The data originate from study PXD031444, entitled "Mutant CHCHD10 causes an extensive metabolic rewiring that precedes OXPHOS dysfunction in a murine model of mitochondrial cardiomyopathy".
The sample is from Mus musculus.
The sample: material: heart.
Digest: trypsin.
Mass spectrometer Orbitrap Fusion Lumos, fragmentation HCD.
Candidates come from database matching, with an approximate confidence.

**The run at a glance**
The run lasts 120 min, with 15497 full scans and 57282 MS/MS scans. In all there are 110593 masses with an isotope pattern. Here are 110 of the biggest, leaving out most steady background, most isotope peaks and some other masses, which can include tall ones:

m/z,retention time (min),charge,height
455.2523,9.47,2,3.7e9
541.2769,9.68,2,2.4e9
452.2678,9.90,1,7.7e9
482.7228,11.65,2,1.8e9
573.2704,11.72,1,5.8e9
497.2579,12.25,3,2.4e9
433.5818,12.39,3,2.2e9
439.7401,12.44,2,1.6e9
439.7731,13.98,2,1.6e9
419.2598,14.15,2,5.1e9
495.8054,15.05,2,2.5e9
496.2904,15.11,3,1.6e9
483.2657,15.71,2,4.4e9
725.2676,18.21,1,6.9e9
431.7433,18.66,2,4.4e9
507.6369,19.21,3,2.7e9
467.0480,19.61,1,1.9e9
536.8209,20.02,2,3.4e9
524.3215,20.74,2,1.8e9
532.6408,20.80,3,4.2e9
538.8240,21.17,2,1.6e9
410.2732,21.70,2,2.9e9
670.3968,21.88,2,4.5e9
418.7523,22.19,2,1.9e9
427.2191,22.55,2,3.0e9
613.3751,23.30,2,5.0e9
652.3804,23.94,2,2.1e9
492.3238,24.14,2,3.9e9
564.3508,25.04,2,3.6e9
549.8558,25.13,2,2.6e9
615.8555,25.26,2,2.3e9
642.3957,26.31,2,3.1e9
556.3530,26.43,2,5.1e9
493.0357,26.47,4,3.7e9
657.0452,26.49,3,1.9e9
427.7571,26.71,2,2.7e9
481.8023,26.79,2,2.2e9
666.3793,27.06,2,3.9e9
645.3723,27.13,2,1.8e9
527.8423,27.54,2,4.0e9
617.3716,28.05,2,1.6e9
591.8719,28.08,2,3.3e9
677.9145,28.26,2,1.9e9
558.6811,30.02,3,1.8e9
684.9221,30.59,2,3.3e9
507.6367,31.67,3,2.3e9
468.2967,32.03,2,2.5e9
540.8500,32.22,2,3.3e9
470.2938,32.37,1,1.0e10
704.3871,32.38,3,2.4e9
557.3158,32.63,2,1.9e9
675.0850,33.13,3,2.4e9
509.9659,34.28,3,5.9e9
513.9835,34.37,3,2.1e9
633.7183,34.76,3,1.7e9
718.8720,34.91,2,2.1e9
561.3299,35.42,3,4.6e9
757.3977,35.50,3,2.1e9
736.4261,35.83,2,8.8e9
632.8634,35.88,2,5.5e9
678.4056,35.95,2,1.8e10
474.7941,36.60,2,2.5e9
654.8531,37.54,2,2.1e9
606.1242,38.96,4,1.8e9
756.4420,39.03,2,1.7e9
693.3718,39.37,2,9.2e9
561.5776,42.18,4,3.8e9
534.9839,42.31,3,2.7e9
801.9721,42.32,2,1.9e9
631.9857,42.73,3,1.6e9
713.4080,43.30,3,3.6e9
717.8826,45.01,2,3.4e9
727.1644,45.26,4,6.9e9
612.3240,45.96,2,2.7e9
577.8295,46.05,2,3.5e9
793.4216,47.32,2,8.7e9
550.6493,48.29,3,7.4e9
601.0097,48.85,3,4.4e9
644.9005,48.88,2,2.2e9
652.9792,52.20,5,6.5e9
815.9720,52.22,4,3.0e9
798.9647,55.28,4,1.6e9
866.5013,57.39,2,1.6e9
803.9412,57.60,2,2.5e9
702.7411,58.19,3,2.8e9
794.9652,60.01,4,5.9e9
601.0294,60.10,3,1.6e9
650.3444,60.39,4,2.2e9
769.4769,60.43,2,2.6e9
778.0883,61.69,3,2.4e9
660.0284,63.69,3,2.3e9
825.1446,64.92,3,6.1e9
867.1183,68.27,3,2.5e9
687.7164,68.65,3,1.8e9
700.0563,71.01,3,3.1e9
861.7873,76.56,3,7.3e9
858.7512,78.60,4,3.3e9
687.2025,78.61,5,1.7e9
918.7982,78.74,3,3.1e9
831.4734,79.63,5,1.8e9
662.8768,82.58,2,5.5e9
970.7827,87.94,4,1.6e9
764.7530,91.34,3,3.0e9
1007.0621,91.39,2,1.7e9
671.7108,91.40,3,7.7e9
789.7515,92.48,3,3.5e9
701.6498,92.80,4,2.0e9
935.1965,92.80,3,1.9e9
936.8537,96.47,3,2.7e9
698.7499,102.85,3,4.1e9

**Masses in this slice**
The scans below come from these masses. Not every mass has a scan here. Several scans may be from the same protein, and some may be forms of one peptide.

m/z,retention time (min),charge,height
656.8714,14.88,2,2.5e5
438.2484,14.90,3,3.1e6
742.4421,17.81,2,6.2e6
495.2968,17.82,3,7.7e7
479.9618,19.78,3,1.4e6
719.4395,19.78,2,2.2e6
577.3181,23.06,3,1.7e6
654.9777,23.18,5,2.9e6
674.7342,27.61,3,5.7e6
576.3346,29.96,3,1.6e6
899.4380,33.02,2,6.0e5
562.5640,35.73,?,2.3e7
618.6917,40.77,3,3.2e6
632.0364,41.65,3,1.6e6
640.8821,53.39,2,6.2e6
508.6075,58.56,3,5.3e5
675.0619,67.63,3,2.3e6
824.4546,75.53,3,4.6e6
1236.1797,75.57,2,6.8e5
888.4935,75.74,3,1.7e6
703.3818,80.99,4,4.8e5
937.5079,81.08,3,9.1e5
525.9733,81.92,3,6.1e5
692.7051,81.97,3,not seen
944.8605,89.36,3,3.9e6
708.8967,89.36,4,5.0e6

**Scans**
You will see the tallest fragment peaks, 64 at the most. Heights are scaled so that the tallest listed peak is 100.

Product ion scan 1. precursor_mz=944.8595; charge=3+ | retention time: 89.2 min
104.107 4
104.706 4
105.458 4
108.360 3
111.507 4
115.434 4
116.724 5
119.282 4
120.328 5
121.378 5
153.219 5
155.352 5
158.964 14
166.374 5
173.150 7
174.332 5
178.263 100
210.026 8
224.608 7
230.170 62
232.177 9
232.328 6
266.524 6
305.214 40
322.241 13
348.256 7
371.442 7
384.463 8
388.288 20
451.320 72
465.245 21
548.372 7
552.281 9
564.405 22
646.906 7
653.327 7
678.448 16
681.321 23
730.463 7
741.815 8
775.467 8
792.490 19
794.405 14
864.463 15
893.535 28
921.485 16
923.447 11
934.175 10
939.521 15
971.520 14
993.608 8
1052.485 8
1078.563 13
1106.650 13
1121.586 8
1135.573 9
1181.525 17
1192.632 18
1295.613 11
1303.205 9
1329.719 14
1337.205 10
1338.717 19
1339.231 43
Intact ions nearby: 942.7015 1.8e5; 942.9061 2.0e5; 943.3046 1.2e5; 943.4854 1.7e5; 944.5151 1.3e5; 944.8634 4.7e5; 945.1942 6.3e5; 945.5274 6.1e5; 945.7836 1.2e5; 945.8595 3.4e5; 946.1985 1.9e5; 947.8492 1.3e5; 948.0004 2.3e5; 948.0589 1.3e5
Ion assignments: 305.214 tag ion, 451.320 y1+, 465.245 b1+, 552.281 b2+, 564.405 y2+, 653.327 a3+, 678.448 y3+, 681.321 b3+, 775.467 y4-NH3+, 792.490 y4+, 794.405 b4+, 893.535 y5+, 923.447 b5+, 1052.485 b6+, 1106.650 y7+, 1181.525 b7+
Possible sequences:
- [+304.2071]-C[+57.0215]SELEEELK[+304.2071]NVTNNLK[+304.2071] (very high, 99%)
Source protein: Tropomyosin alpha-3 chain (Tpm3, P21107)

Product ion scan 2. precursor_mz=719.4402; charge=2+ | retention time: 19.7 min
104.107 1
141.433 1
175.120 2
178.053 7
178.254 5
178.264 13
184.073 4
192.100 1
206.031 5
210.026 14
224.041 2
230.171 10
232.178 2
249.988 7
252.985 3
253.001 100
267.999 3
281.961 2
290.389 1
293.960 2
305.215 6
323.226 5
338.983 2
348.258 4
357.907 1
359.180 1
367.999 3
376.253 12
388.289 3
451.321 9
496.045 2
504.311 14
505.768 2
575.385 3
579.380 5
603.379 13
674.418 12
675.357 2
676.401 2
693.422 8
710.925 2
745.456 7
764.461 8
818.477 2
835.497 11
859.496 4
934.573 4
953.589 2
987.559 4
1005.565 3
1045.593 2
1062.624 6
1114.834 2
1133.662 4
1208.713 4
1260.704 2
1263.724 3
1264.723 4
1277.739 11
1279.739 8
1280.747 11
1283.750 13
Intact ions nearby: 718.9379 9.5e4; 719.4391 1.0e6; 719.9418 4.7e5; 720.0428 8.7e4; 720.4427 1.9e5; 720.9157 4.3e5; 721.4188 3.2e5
Ion assignments: 305.215 tag ion, 348.258 a1+, 376.253 b1+, 451.321 y1+, 504.311 b2+, 575.385 a3+, 579.380 y2+, 603.379 b3+, 674.418 b4+, 676.401 y3-NH3+, 693.422 y3+, 710.925 precursor-NH3++, 745.456 b5+, 764.461 y4+, 818.477 y5-NH3+, 835.497 y5+, 859.496 b6+, 934.573 y6+, 987.559 b7+, 1045.593 y7-NH3+, 1062.624 y7+
Possible sequences:
- [+304.2071]-AQVAANQK[+304.2071] (very high, 99%)
Source protein: 5-oxoprolinase (Oplah, Q8K010)

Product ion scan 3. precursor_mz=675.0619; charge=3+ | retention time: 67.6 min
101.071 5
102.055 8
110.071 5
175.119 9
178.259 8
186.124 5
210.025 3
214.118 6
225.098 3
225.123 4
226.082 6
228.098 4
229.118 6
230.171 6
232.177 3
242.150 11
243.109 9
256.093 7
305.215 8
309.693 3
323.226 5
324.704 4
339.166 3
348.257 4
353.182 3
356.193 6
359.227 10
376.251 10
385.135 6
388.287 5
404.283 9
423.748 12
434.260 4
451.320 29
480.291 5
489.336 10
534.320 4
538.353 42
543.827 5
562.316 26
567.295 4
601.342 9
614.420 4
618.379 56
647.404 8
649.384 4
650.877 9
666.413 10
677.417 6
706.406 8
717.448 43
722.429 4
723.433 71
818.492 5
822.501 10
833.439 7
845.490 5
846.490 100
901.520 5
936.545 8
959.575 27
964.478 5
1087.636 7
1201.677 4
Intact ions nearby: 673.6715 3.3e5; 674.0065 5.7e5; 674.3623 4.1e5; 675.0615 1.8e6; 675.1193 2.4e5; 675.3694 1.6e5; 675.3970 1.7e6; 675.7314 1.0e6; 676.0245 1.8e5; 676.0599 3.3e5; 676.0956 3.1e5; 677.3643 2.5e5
Ion assignments: 101.071 Imm-Q, 102.055 Imm-E, 186.124 internal NV-CO, 214.118 internal NV, 229.118 internal EV, 242.150 internal LQ, 243.109 internal QN, 305.215 tag ion, 324.704 y3-H2O++, 348.257 a1+, 356.193 internal LQN, 376.251 b1+, 451.320 y1+, 489.336 b2+, 538.353 y2+, 618.379 b3+, 649.384 y3-NH3+, 666.413 y3+, 706.406 y4-NH3+, 717.448 b4+, 723.433 y4+, 818.492 a5+, 822.501 y5+, 846.490 b5+, 936.545 y6+, 959.575 b6+, 1087.636 b7+, 1201.677 b8+
Possible sequences:
- [+304.2071]-ALEVELQNVGQSK[+304.2071] (very high, 99%)
Source protein: Golgin subfamily A member 3 (Golga3, P55937)

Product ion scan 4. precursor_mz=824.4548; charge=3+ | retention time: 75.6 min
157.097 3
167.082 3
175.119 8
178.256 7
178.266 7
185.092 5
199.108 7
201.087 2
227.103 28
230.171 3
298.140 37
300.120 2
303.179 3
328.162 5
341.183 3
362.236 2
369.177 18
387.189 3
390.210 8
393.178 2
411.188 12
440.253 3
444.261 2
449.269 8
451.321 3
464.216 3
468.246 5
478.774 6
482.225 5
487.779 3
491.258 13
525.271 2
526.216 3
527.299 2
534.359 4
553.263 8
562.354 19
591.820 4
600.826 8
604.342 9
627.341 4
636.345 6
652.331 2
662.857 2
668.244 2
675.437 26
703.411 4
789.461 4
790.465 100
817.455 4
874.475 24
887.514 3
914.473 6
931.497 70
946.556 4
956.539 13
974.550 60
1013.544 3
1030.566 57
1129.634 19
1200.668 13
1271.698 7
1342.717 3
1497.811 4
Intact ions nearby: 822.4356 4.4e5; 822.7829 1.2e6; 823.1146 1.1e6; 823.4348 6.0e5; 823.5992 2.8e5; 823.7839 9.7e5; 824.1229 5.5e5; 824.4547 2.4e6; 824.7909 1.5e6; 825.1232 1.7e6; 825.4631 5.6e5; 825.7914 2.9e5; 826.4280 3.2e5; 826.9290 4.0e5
Ion assignments: 157.097 internal VG, 167.082 internal PS-H2O, 175.119 y1+, 185.092 internal PS, 199.108 internal PE-CO, 201.087 internal EA, 227.103 internal PE, 298.140 internal PEA, 300.120 internal DPS, 303.179 y2+, 328.162 internal VGGN, 362.236 b1+, 369.177 internal PEAA, 390.210 y3+, 411.188 internal PSPE, 449.269 b2+, 468.246 internal PEAAV, 482.225 internal PSPEA, 491.258 y4+, 534.359 a3+, 553.263 internal PSPEAA, 562.354 b3+, 604.342 y5+, 675.437 b4+, 703.411 y6+, 790.465 b5+, 817.455 y7+, 874.475 y8+, 887.514 b6+, 914.473 y9-NH3+, 931.497 y9+, 946.556 a7+, 956.539 b7-H2O+, 974.550 b7+, 1013.544 y10-NH3+, 1030.566 y10+, 1129.634 y11+, 1200.668 y12+, 1342.717 b11+, 1497.811 y15+
Possible sequences:
- [+304.2071]-GSILDPSPEAAVVGGNVLTSQR (very high, 99%)
Source protein: 5-oxoprolinase (Oplah, Q8K010)

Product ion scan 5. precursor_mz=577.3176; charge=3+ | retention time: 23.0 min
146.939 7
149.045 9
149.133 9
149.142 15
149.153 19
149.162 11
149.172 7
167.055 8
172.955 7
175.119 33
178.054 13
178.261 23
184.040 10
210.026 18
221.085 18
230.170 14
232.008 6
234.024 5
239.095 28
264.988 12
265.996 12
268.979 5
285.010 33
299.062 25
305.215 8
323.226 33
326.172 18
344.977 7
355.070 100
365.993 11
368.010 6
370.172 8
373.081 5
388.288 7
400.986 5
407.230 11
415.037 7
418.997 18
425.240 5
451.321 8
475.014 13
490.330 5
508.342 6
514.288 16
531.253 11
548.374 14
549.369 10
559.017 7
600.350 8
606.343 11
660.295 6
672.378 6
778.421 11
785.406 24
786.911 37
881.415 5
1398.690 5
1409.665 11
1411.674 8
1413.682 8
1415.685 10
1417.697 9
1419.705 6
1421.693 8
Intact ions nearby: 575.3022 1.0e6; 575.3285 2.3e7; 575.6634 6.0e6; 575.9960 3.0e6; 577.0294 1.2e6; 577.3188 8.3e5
Ion assignments: 175.119 y1+, 305.215 tag ion, 370.172 y3-NH3+, 531.253 y5+, 600.350 b5++, 660.295 y6+, 672.378 b7++, 778.421 b9++
Possible sequences:
- [+304.2071]-GFK[+304.2071]EEGSPDR (high, 90%)
Source protein: Golgin subfamily A member 3 (Golga3, P55937)

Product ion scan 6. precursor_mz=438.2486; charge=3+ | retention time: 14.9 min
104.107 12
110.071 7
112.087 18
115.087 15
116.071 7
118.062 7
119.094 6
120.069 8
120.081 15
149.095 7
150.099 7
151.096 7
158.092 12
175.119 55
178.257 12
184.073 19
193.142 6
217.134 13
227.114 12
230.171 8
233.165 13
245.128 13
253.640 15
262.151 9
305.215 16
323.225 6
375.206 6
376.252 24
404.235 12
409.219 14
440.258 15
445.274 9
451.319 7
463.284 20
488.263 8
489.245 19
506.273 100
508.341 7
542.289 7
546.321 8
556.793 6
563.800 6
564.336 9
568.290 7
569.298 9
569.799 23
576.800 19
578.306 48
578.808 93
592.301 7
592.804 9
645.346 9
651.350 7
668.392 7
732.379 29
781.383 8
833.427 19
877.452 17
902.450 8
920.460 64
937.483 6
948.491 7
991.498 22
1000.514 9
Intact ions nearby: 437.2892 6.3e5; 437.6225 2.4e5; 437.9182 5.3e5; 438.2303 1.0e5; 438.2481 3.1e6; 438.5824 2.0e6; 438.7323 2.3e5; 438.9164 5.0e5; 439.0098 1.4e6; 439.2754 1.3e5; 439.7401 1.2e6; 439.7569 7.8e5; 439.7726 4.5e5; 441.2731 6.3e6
Ion assignments: 112.087 Imm-R-NH3, 120.081 Imm-F, 158.092 y1-NH3+, 175.119 y1+, 245.128 y2-NH3+, 253.640 y4++, 262.151 y2+, 305.215 tag ion, 375.206 y6++, 376.252 b1+, 404.235 b5++, 409.219 y3+, 445.274 b2-H2O+, 463.284 b2+, 488.263 y4-H2O+, 489.245 y4-NH3+, 506.273 y4+, 546.321 b3-H2O+, 564.336 b3+, 645.346 y5-NH3+, 732.379 y6-NH3+, 833.427 y7-NH3+, 920.460 y8-NH3+, 937.483 y8+
Possible sequences:
- [+304.2071]-ASTSRPFSR (very high, 99%)
Source protein: Bis(5'-adenosyl)-triphosphatase enpp4 (Enpp4, Q8BTJ4)

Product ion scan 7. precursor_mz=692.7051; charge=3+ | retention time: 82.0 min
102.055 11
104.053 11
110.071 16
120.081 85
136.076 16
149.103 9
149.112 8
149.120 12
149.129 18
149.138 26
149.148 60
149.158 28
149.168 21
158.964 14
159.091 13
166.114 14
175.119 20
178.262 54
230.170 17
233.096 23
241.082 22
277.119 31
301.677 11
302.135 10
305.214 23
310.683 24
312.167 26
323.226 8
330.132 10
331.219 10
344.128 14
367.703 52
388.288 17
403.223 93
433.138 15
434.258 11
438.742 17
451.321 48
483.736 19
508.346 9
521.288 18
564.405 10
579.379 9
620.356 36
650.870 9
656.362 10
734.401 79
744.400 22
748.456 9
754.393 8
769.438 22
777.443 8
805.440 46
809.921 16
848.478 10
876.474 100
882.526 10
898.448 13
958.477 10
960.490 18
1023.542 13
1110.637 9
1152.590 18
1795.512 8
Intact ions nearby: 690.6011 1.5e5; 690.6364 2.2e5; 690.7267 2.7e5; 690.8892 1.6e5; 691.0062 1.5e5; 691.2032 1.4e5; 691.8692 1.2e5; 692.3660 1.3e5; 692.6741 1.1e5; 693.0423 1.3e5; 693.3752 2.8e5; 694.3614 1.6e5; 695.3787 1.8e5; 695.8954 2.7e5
Ion assignments: 102.055 Imm-E, 136.076 Imm-Y, 166.114 y2++, 175.119 y1+, 305.214 tag ion, 312.167 y4++, 331.219 y2+, 483.736 y7++, 656.362 b3+, 754.393 y12++, 769.438 b4+, 882.526 b5+, 1110.637 b7+
Possible sequences:
- [+304.2071]-TYSLLLDVEDYERR (high, 90%)
Source protein: Protein PAT1 homolog 1 (Patl1, Q3TC46)

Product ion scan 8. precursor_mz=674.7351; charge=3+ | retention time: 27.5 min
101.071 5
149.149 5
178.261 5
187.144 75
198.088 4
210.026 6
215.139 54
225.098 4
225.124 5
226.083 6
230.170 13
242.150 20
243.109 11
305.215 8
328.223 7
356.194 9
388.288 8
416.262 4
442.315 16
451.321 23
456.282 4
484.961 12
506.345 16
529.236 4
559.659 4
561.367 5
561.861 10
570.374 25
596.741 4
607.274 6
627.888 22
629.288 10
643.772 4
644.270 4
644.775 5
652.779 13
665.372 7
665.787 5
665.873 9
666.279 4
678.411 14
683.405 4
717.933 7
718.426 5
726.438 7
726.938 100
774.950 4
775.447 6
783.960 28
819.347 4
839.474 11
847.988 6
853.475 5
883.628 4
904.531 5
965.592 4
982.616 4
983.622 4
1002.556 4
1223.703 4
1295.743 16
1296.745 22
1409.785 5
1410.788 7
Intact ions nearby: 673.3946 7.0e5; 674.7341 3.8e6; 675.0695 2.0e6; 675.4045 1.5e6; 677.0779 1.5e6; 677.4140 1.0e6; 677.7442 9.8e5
Ion assignments: 101.071 Imm-Q, 187.144 a2+, 215.139 b2+, 242.150 internal IQ, 243.109 internal QN, 305.215 tag ion, 328.223 b3+, 356.194 internal IQN, 442.315 y2++, 451.321 y1+, 456.282 b4+, 506.345 y3++, 561.367 internal QK[+304.2071], 561.861 y4-NH3++, 570.374 y4++, 627.888 y5++, 678.411 y6++, 717.933 y7-H2O++, 718.426 y7-NH3++, 726.938 y7++, 774.950 y8-H2O++, 775.447 y8-NH3++, 783.960 y8++, 839.474 y9-NH3++, 847.988 y9++, 883.628 y2+, 904.531 y10++, 1002.556 internal PTDQQK[+304.2071]
Possible sequences:
- TIIQNPTDQQK[+304.2071]K[+304.2071] (very high, 99%)
Source protein: Proliferation-associated protein 2G4 (Pa2g4, P50580)

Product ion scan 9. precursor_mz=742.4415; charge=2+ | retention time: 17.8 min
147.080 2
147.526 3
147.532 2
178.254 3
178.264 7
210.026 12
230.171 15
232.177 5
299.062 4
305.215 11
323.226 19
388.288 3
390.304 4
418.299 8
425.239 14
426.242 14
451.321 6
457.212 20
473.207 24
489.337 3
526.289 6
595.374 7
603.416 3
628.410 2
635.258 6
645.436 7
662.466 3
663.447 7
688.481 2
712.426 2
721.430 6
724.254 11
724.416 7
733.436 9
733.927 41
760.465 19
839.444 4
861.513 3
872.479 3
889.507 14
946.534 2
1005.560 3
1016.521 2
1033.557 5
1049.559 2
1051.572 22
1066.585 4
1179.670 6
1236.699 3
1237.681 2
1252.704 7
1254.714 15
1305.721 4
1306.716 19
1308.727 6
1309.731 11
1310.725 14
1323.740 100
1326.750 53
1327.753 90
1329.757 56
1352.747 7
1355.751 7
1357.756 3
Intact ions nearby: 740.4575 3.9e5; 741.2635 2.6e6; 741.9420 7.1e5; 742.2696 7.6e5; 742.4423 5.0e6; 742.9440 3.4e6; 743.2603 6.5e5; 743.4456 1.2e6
Ion assignments: 305.215 tag ion, 390.304 a1+, 418.299 b1+, 451.321 y1+, 489.337 b2+, 595.374 y3+, 628.410 b3-NH3+, 645.436 b3+, 724.416 y4+, 733.436 precursor-H2O++, 733.927 precursor-NH3++, 760.465 b4+, 839.444 y5+, 861.513 a5+, 872.479 b5-NH3+, 889.507 b5+, 946.534 b6+, 1005.560 a7+, 1033.557 b7+, 1049.559 y7-NH3+, 1066.585 y7+
Possible sequences:
- [+304.2071]-IARDEGSK[+304.2071] (very high, 99%)
Source protein: ADP/ATP translocase 2 (Slc25a5, P51881)

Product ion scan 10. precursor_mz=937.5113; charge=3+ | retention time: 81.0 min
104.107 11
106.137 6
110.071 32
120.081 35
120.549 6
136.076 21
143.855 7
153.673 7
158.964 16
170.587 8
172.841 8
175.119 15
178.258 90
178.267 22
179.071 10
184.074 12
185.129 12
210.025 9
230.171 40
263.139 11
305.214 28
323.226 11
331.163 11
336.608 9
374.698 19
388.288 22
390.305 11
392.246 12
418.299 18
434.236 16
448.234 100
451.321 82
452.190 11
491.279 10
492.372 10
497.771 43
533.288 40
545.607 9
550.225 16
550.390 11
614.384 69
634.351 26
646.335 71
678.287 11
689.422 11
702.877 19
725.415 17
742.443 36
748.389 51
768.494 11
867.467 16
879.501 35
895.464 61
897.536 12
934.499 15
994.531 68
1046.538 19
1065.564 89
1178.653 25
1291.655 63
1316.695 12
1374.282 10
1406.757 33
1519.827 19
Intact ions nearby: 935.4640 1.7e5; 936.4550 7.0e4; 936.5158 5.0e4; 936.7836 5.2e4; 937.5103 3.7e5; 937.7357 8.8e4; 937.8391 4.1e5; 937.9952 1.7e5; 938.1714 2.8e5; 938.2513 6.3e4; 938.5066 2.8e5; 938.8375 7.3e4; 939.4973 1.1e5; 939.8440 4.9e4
Ion assignments: 110.071 Imm-H, 120.081 Imm-F, 136.076 Imm-Y, 185.129 internal AI, 305.214 tag ion, 392.246 b1+, 451.321 y1+, 452.190 internal GEHQ, 533.288 y6++, 550.225 internal PEGEH, 614.384 y2+, 634.351 b3+, 646.335 y8++, 678.287 internal PEGEHQ, 702.877 y9++, 725.415 y3-NH3+, 742.443 y3+, 748.389 b4+, 867.467 a5+, 879.501 y4+, 895.464 b5+, 994.531 b6+, 1065.564 b7+, 1178.653 b8+, 1291.655 y8+, 1406.757 b10+
Possible sequences:
- [+304.2071]-SQNNFVAILDLPEGEHQYK[+304.2071] (high, 90%)
Source protein: 5'-AMP-activated protein kinase subunit beta-1 (Prkab1, Q9R078)

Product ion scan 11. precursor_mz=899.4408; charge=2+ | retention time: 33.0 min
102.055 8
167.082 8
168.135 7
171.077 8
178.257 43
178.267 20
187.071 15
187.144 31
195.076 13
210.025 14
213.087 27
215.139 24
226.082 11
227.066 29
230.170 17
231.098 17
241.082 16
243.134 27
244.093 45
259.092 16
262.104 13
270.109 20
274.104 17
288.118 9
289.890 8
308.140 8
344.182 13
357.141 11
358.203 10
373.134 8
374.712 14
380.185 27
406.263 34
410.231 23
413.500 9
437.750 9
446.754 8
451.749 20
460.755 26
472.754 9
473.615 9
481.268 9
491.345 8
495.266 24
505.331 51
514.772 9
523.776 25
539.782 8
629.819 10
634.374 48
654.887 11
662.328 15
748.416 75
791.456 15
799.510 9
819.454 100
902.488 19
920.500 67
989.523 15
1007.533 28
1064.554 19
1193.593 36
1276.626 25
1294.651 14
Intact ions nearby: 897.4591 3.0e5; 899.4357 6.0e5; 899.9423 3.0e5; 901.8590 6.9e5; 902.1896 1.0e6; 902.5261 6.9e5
Ion assignments: 102.055 Imm-E, 187.071 internal GE, 187.144 internal TL-CO, 213.087 internal ET-H2O, 215.139 internal TL, 231.098 internal ET, 241.082 internal EE-H2O, 243.134 internal LE, 244.093 y2-H2O+, 259.092 internal EE, 262.104 y2+, 270.109 internal GET-H2O, 274.104 internal SGE, 288.118 internal GET, 344.182 internal ETL, 373.134 y3-H2O+, 406.263 b1+, 505.331 b2+, 634.374 b3+, 748.416 b4+, 791.456 a5+, 819.454 b5+, 902.488 b6-H2O+, 920.500 b6+, 989.523 b7-H2O+, 1007.533 b7+, 1064.554 b8+, 1193.593 b9+, 1276.626 b10-H2O+, 1294.651 b10+
Possible sequences:
- [+304.2071]-TVENATSGETLEEN (very high, 99%)
Source protein: Proliferation-associated protein 2G4 (Pa2g4, P50580)

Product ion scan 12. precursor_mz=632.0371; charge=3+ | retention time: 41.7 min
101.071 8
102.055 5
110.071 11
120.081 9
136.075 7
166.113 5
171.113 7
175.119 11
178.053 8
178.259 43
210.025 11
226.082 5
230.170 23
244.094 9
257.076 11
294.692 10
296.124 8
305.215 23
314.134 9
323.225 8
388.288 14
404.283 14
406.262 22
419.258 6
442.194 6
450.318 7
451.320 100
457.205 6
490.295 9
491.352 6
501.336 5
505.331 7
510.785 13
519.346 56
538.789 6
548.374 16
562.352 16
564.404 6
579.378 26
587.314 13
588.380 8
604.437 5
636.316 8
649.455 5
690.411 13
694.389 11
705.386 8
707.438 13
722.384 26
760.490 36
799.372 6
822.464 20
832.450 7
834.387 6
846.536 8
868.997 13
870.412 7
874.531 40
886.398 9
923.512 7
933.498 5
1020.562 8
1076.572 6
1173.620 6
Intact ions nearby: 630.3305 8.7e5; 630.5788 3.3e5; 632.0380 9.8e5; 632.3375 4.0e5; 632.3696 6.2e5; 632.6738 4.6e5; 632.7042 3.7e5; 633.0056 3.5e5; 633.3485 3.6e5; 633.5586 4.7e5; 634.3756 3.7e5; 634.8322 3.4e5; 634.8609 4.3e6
Ion assignments: 101.071 Imm-Q, 244.094 internal DQ, 296.124 internal PTD-H2O, 305.215 tag ion, 314.134 internal PTD, 406.262 b1+, 442.194 internal PTDQ, 451.320 y1+, 491.352 a2+, 501.336 b2-H2O+, 510.785 y6++, 519.346 b2+, 562.352 y2-NH3+, 579.378 y2+, 604.437 a3+, 690.411 y3-NH3+, 707.438 y3+, 760.490 b4+, 822.464 y4+, 846.536 a5+, 874.531 b5+, 923.512 y5+, 1020.562 y6+
Possible sequences:
- [+304.2071]-TIIQNPTDQQK[+304.2071] (very high, 99%)
Source protein: Proliferation-associated protein 2G4 (Pa2g4, P50580)
Another precursor seems to contribute: [+304.2071]-VTGC[+57.0215]PPFDEHK[+304.2071] [z=3] - 505.331 b2+, 588.380 y2+, 722.384 b4+, 832.450 y4+, 1076.572 y6+, 1173.620 y7+

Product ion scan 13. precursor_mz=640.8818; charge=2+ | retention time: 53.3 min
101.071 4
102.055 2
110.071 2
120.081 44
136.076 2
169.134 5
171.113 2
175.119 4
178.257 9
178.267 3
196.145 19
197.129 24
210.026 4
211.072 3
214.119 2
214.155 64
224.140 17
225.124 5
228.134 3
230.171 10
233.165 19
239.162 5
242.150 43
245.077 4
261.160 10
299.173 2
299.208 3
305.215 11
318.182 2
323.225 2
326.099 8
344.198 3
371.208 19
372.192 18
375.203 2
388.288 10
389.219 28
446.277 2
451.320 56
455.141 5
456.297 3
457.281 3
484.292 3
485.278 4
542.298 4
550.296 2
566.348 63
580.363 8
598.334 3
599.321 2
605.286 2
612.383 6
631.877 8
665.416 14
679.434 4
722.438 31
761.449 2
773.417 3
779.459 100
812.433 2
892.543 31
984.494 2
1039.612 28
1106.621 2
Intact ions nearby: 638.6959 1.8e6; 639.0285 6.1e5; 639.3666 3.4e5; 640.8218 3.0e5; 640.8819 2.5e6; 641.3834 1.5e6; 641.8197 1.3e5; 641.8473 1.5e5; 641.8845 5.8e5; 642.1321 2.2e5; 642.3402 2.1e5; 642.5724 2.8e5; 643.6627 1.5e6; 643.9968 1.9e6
Ion assignments: 101.071 a1+, 120.081 Imm-F, 171.113 internal LG, 214.119 internal GGV, 214.155 a2+, 224.140 b2-H2O+, 225.124 b2-NH3+, 228.134 internal LGG, 233.165 internal IF-CO, 242.150 b2+, 261.160 internal IF, 305.215 tag ion, 318.182 internal FLG, 371.208 b3-H2O+, 372.192 b3-NH3+, 375.203 internal FLGG, 389.219 b3+, 451.320 y1+, 484.292 b4-H2O+, 485.278 b4-NH3+, 542.298 b5-NH3+, 566.348 y2+, 598.334 b6-H2O+, 599.321 b6-NH3+, 631.877 precursor-H2O++, 665.416 y3+, 722.438 y4+, 761.449 y5-H2O+, 779.459 y5+, 812.433 b8-H2O+, 892.543 y6+, 1039.612 y7+
Possible sequences:
- QIFLGGVDK[+304.2071] (very high, 99%)
Source protein: ADP/ATP translocase 2 (Slc25a5, P51881)

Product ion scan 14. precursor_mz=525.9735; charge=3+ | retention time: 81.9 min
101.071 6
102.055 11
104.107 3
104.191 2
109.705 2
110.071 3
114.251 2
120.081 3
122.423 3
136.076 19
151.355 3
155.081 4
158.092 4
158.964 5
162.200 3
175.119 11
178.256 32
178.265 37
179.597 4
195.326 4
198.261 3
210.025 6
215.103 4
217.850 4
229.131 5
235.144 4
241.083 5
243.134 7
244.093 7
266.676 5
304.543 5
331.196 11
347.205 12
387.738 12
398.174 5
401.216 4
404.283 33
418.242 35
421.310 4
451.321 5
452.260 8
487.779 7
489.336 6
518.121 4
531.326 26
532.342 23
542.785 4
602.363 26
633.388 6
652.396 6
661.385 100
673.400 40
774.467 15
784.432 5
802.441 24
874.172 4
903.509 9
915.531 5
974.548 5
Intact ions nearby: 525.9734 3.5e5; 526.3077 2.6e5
Ion assignments: 101.071 Imm-Q, 102.055 Imm-E, 158.092 y1-NH3+, 175.119 y1+, 229.131 y2-NH3+, 243.134 internal EL, 347.205 y3+, 401.216 y4-NH3+, 404.283 b1+, 418.242 y4+, 531.326 y5+, 532.342 b2+, 602.363 y6+, 633.388 a3+, 661.385 b3+, 673.400 y7+, 774.467 b4+, 784.432 y8-H2O+, 802.441 y8+, 903.509 b5+, 915.531 y9+, 974.548 b6+
Possible sequences:
- [+304.2071]-VQELEAALATAR (very high, 99%)
Source protein: Calcium-binding and coiled-coil domain-containing protein 1 (Calcoco1, Q8CGU1)

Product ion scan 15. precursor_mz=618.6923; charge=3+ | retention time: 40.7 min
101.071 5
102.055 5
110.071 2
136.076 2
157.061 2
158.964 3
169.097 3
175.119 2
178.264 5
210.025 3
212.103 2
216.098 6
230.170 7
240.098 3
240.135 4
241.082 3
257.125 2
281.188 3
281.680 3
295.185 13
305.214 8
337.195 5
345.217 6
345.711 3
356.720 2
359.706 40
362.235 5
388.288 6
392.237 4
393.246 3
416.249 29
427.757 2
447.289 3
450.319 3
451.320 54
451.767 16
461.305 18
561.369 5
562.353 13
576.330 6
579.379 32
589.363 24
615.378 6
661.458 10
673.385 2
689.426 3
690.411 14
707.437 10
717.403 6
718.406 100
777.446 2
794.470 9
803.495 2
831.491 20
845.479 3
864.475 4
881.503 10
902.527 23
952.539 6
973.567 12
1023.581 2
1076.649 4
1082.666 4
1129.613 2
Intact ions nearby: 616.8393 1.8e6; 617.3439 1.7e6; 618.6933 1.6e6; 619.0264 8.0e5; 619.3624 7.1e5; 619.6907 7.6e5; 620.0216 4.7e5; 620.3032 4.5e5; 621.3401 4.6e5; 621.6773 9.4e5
Ion assignments: 101.071 Imm-Q, 102.055 Imm-E, 216.098 internal SQ, 257.125 internal QQ, 281.680 y2-NH3++, 305.214 tag ion, 345.711 y3-NH3++, 362.235 b1+, 451.320 y1+, 461.305 b2+, 561.369 a3+, 562.353 y2-NH3+, 579.379 y2+, 589.363 b3+, 689.426 y3-H2O+, 690.411 y3-NH3+, 707.437 y3+, 718.406 b4+, 777.446 y4-NH3+, 794.470 y4+, 803.495 a5+, 831.491 b5+, 864.475 y5-NH3+, 881.503 y5+, 902.527 b6+, 952.539 y6+, 973.567 b7+, 1023.581 y7+, 1129.613 b9-H2O+
Possible sequences:
- [+304.2071]-GVQELAASSQQK[+304.2071] (very high, 99%)
Source protein: Calcium-binding and coiled-coil domain-containing protein 1 (Calcoco1, Q8CGU1)

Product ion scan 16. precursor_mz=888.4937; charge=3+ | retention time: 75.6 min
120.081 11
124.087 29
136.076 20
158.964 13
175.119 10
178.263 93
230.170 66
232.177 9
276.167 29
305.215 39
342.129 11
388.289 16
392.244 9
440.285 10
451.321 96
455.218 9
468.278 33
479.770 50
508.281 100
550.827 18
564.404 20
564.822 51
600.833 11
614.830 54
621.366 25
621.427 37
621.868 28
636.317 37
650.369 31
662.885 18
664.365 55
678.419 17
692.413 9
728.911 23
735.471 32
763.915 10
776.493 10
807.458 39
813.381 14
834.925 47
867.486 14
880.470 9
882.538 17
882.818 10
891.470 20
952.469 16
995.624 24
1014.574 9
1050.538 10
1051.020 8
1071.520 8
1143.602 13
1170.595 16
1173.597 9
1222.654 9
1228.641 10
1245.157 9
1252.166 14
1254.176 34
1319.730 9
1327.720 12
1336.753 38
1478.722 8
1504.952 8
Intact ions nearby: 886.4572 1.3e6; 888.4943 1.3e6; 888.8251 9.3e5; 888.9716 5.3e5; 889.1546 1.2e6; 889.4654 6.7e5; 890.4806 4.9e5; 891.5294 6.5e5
Ion assignments: 120.081 Imm-F, 305.215 tag ion, 342.129 internal PED, 392.244 b1+, 451.321 y1+, 455.218 internal PEDL, 564.404 y2+, 614.830 b5++, 621.427 y3+, 636.317 b3+, 664.365 b6++, 692.413 internal C[+57.0215]K[+304.2071]V, 735.471 y4+, 834.925 b9++, 882.538 y5+, 882.818 precursor-NH3+++, 891.470 b10++, 995.624 y6+, 1014.574 y12++, 1050.538 b13++, 1228.641 b5+, 1319.730 y9-NH3+, 1327.720 b6+, 1336.753 y9+
Possible sequences:
- [+304.2071]-SEDC[+57.0215]K[+304.2071]VPEDLFNGLK[+304.2071] (very high, 99%)
Source protein: Tetratricopeptide repeat protein 1 (Ttc1, Q91Z38)

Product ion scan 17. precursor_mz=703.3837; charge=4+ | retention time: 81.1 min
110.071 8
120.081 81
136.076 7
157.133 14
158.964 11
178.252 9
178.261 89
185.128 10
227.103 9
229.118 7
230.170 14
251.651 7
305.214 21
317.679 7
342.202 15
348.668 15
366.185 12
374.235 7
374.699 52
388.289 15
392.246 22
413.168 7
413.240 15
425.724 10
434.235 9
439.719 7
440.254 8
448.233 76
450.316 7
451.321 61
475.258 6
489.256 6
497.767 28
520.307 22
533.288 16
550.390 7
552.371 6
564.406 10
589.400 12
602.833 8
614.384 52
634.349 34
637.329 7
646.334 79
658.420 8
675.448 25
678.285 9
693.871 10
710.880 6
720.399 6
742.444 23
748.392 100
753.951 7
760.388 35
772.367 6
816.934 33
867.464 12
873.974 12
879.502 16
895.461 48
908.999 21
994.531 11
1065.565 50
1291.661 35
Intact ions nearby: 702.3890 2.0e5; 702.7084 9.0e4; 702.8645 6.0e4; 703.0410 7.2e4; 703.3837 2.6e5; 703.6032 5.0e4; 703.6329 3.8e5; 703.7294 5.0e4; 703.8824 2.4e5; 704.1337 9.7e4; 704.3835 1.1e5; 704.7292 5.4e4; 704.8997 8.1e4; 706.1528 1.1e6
Same neutral mass as scan 10, in a different charge state and at about the same time. Recurring here: scan 10's b7+, y1+, y2+, y3+, y4+, y6++, y8+ and y8++.
Ion assignments: 110.071 Imm-H, 120.081 Imm-F, 136.076 Imm-Y, 157.133 internal AI-CO, 185.128 internal AI, 227.103 internal PE, 229.118 internal LD, 305.214 tag ion, 342.202 internal ILD, 392.246 b1+, 413.168 internal PEGE, 413.240 internal AILD, 440.254 y4++, 451.321 y1+, 520.307 b2+, 533.288 y6++, 614.384 y2+, 634.349 b3+, 637.329 y8-H2O++, 646.334 y8++, 678.285 internal PEGEHQ, 693.871 y9-H2O++, 720.399 a4+, 742.444 y3+, 748.392 b4+, 760.388 y10++, 816.934 y11++, 867.464 a5+, 879.502 y4+, 895.461 b5+, 908.999 y13++, 994.531 b6+, 1065.565 b7+, 1291.661 y8+
Possible sequences:
- [+304.2071]-SQNNFVAILDLPEGEHQYK[+304.2071] (very high, 99%)
Source protein: 5'-AMP-activated protein kinase subunit beta-1 (Prkab1, Q9R078)

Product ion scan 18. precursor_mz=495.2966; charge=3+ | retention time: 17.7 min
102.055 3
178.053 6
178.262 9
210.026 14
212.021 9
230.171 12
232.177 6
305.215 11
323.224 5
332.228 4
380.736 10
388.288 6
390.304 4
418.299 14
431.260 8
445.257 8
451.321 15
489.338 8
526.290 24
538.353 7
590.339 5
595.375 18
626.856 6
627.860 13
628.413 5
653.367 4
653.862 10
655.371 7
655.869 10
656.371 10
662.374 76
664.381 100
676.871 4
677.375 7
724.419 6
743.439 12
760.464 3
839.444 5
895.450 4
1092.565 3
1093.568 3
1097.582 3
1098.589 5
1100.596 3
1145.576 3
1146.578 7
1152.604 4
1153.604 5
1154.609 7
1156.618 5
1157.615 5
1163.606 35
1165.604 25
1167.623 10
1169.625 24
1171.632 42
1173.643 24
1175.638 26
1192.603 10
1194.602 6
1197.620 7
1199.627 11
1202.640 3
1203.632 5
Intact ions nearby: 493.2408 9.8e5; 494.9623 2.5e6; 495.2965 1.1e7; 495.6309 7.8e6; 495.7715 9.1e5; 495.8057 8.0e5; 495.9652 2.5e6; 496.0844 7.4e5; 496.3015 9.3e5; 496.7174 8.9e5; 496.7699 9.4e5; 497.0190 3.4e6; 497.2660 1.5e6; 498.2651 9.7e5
The same neutral mass as scan 9, at another charge and at about the same time. The peaks in common include scan 9's b1+, b2+, b4+, y1+, y3+, y4+ and y5+.
Ion assignments: 102.055 Imm-E, 305.215 tag ion, 323.224 b3++, 380.736 b4++, 390.304 a1+, 418.299 b1+, 445.257 b5++, 451.321 y1+, 489.338 b2+, 538.353 y2+, 595.375 y3+, 628.413 b3-NH3+, 724.419 y4+, 743.439 b4-NH3+, 760.464 b4+, 839.444 y5+
Possible sequences:
- [+304.2071]-IARDEGSK[+304.2071] (very high, 99%)
Source protein: ADP/ATP translocase 2 (Slc25a5, P51881)

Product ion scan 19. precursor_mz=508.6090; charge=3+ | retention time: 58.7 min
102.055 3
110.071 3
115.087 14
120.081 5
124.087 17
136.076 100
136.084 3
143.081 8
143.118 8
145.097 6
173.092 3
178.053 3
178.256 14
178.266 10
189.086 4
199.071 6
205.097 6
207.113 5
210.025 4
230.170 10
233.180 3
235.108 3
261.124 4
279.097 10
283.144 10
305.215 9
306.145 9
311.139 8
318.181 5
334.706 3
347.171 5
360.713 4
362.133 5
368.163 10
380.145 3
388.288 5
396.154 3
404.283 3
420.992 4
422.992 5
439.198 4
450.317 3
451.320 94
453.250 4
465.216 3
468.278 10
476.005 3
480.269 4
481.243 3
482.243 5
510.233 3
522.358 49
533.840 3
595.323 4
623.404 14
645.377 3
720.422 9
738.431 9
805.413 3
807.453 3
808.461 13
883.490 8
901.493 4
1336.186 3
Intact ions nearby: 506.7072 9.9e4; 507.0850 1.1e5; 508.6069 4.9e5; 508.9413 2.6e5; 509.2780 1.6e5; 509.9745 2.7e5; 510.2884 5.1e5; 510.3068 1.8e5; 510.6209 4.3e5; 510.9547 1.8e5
Ion assignments: 115.087 a2+, 120.081 Imm-F, 136.076 Imm-Y, 143.081 b2+, 145.097 internal TA-CO, 173.092 internal TA, 205.097 internal FG, 207.113 internal AY-CO, 235.108 internal AY, 279.097 internal YD, 283.144 internal YF-CO, 305.215 tag ion, 306.145 b3+, 311.139 internal YF, 318.181 internal FGI, 360.713 y4-H2O++, 362.133 internal YDT-H2O, 368.163 internal YFG, 380.145 internal YDT, 439.198 internal AYFG, 451.320 y1+, 481.243 internal YFGI, 482.243 a5+, 510.233 b5+, 522.358 y2+, 623.404 y3+, 720.422 y4-H2O+, 738.431 y4+, 883.490 y5-H2O+, 901.493 y5+
Possible sequences:
- AAYFGIYDTAK[+304.2071] (very high, 99%)
Source protein: ADP/ATP translocase 2 (Slc25a5, P51881)

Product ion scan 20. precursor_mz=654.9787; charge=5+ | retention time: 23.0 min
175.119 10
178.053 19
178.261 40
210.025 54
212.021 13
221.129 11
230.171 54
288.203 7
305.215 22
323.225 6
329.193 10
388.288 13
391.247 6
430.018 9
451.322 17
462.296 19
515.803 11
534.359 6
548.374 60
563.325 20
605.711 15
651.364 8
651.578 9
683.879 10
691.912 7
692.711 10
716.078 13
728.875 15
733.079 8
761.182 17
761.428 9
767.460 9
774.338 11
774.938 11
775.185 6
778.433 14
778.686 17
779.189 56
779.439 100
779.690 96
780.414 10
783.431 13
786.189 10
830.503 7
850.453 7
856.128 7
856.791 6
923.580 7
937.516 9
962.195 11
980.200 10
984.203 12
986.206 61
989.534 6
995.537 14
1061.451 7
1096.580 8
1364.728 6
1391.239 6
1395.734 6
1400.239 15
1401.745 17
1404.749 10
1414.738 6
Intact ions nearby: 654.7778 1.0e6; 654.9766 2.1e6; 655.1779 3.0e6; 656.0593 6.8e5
Ion assignments: 305.215 tag ion, 451.322 y1+, 462.296 b3++, 534.359 y4++, 548.374 y2+, 563.325 b5++, 605.711 y8+++, 651.578 precursor-NH3^5, 691.912 y7++, 716.078 y11+++, 728.875 b8++, 778.433 internal EESK[+304.2071], 783.431 y13+++, 923.580 b3+
Possible sequences:
- [+304.2071]-K[+304.2071]ADSDSEDK[+304.2071]GEESK[+304.2071]PK[+304.2071] (high, 90%)
Source protein: Chromobox protein homolog 1 (Cbx1, P83917)

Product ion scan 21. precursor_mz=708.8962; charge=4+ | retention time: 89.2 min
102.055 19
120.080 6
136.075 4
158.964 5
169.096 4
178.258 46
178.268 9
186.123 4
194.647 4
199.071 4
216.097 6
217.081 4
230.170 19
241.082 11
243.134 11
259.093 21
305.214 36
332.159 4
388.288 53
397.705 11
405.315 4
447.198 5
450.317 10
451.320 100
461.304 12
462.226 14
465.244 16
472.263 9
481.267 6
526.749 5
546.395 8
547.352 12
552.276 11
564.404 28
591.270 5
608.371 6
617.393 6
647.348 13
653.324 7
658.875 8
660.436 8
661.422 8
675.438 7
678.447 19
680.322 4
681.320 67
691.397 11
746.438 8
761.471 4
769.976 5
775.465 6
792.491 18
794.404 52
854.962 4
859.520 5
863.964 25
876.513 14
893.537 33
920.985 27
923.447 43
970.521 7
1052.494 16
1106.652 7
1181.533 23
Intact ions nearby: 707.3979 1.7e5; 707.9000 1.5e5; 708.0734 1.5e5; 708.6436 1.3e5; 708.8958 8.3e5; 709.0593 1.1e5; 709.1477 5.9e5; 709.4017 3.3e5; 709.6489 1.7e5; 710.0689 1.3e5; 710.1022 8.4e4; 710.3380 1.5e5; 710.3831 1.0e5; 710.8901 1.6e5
Same neutral mass as scan 1, at another charge and at about the same time. The peaks in common include that scan's b6+, b7+, y1+, y2+, y3+, y4+, y5+ and y7+.
Ion assignments: 102.055 Imm-E, 199.071 internal SE-H2O, 216.097 internal TN, 217.081 internal SE, 241.082 internal EE-H2O, 243.134 internal EL, 259.093 internal EE, 305.214 tag ion, 451.320 y1+, 465.244 b1+, 546.395 y2-H2O+, 547.352 internal K[+304.2071]N, 552.276 b2+, 564.404 y2+, 653.324 a3+, 660.436 y3-H2O+, 661.422 y3-NH3+, 675.438 internal ELK[+304.2071], 678.447 y3+, 681.320 b3+, 761.471 y8-NH3++, 769.976 y8++, 775.465 y4-NH3+, 792.491 y4+, 794.404 b4+, 854.962 b9-H2O++, 863.964 b9++, 876.513 y5-NH3+, 893.537 y5+, 920.985 b10++, 923.447 b5+, 970.521 b11++, 1052.494 b6+, 1106.652 y7+, 1181.533 b7+
Possible sequences:
- [+304.2071]-C[+57.0215]SELEEELK[+304.2071]NVTNNLK[+304.2071] (very high, 99%)
Source protein: Tropomyosin alpha-3 chain (Tpm3, P21107)

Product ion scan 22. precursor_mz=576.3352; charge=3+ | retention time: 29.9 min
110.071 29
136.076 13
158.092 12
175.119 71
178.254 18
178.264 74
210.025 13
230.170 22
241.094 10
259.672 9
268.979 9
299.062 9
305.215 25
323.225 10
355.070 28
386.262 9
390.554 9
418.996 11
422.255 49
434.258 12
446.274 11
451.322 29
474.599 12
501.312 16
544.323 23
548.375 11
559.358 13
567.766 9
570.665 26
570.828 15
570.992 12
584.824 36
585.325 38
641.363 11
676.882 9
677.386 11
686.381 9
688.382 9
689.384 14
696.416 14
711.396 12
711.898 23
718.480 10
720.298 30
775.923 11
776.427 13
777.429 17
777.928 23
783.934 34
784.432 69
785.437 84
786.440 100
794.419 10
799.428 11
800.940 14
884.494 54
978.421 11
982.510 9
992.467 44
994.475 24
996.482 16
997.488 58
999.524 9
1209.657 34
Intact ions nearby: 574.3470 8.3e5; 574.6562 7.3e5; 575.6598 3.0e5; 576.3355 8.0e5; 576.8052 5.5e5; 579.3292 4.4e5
Ion assignments: 110.071 Imm-H, 158.092 y1-NH3+, 175.119 y1+, 259.672 b2++, 305.215 tag ion, 422.255 b5++, 446.274 y4+, 501.312 b2-NH3+, 559.358 y5+, 570.665 precursor-NH3+++, 584.824 b8++, 585.325 b8++ M+1, 641.363 b9++, 676.882 b10++, 677.386 b10++ M+1, 696.416 y6+, 711.396 b11-H2O++, 884.494 y8+, 999.524 y9+, 1209.657 y11+
Possible sequences:
- [+304.2071]-GRPLDTSHIASIR (very high, 99%)
Source protein: 5-oxoprolinase (Oplah, Q8K010)

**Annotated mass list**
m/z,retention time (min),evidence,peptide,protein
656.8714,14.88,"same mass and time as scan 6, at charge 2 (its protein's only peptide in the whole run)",[+304.2071]-ASTSRPFSR,Enpp4 (rests on one peptide)
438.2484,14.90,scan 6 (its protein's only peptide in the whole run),[+304.2071]-ASTSRPFSR,Enpp4 (rests on one peptide)
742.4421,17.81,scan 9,[+304.2071]-IARDEGSK[+304.2071],Slc25a5
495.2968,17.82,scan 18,[+304.2071]-IARDEGSK[+304.2071],Slc25a5
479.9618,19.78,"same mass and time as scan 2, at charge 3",[+304.2071]-AQVAANQK[+304.2071],Oplah
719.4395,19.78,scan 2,[+304.2071]-AQVAANQK[+304.2071],Oplah
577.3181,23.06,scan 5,[+304.2071]-GFK[+304.2071]EEGSPDR,Golga3
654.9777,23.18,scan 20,[+304.2071]-K[+304.2071]ADSDSEDK[+304.2071]GEESK[+304.2071]PK[+304.2071],Cbx1
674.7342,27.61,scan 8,TIIQNPTDQQK[+304.2071]K[+304.2071],Pa2g4
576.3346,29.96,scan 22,[+304.2071]-GRPLDTSHIASIR,Oplah
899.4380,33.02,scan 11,[+304.2071]-TVENATSGETLEEN,Pa2g4
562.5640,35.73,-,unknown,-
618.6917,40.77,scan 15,[+304.2071]-GVQELAASSQQK[+304.2071],Calcoco1
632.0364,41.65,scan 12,[+304.2071]-TIIQNPTDQQK[+304.2071],Pa2g4
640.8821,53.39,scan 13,QIFLGGVDK[+304.2071],Slc25a5
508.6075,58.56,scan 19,AAYFGIYDTAK[+304.2071],Slc25a5
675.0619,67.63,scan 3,[+304.2071]-ALEVELQNVGQSK[+304.2071],Golga3
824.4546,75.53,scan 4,[+304.2071]-GSILDPSPEAAVVGGNVLTSQR,Oplah
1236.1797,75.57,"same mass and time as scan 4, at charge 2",[+304.2071]-GSILDPSPEAAVVGGNVLTSQR,Oplah
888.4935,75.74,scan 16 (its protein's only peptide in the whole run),[+304.2071]-SEDC[+57.0215]K[+304.2071]VPEDLFNGLK[+304.2071],Ttc1 (rests on one peptide)
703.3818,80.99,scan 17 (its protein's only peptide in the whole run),[+304.2071]-SQNNFVAILDLPEGEHQYK[+304.2071],Prkab1 (rests on one peptide)
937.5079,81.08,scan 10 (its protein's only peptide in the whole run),[+304.2071]-SQNNFVAILDLPEGEHQYK[+304.2071],Prkab1 (rests on one peptide)
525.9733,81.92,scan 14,[+304.2071]-VQELEAALATAR,Calcoco1
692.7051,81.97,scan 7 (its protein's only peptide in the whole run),[+304.2071]-TYSLLLDVEDYERR,Patl1 (rests on one peptide)
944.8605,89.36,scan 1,[+304.2071]-C[+57.0215]SELEEELK[+304.2071]NVTNNLK[+304.2071],Tpm3
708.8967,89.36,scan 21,[+304.2071]-C[+57.0215]SELEEELK[+304.2071]NVTNNLK[+304.2071],Tpm3

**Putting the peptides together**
- Scans 2, 4 and 22: 3 peptides of 5-oxoprolinase (Oplah, Q8K010). These scans cover residues 66-78, 925-932 and 1064-1085 of its 1288 residues.
- Scans 3 and 5: 2 peptides of Golgin subfamily A member 3 (Golga3, P55937). These scans cover residues 54-63 and 1042-1054 of its 1487 residues.
- Scans 8, 11 and 12: 3 peptides of Proliferation-associated protein 2G4 (Pa2g4, P50580). These scans cover residues 200-211 and 377-390 of its 394 residues.
- Scans 9, 13, 18 and 19: 3 peptides of ADP/ATP translocase 2 (Slc25a5, P51881). These scans cover residues 97-105, 189-199 and 261-268 of its 298 residues.
- Scans 14 and 15: 2 peptides of Calcium-binding and coiled-coil domain-containing protein 1 (Calcoco1, Q8CGU1). These scans cover residues 181-192 and 347-358 of its 691 residues.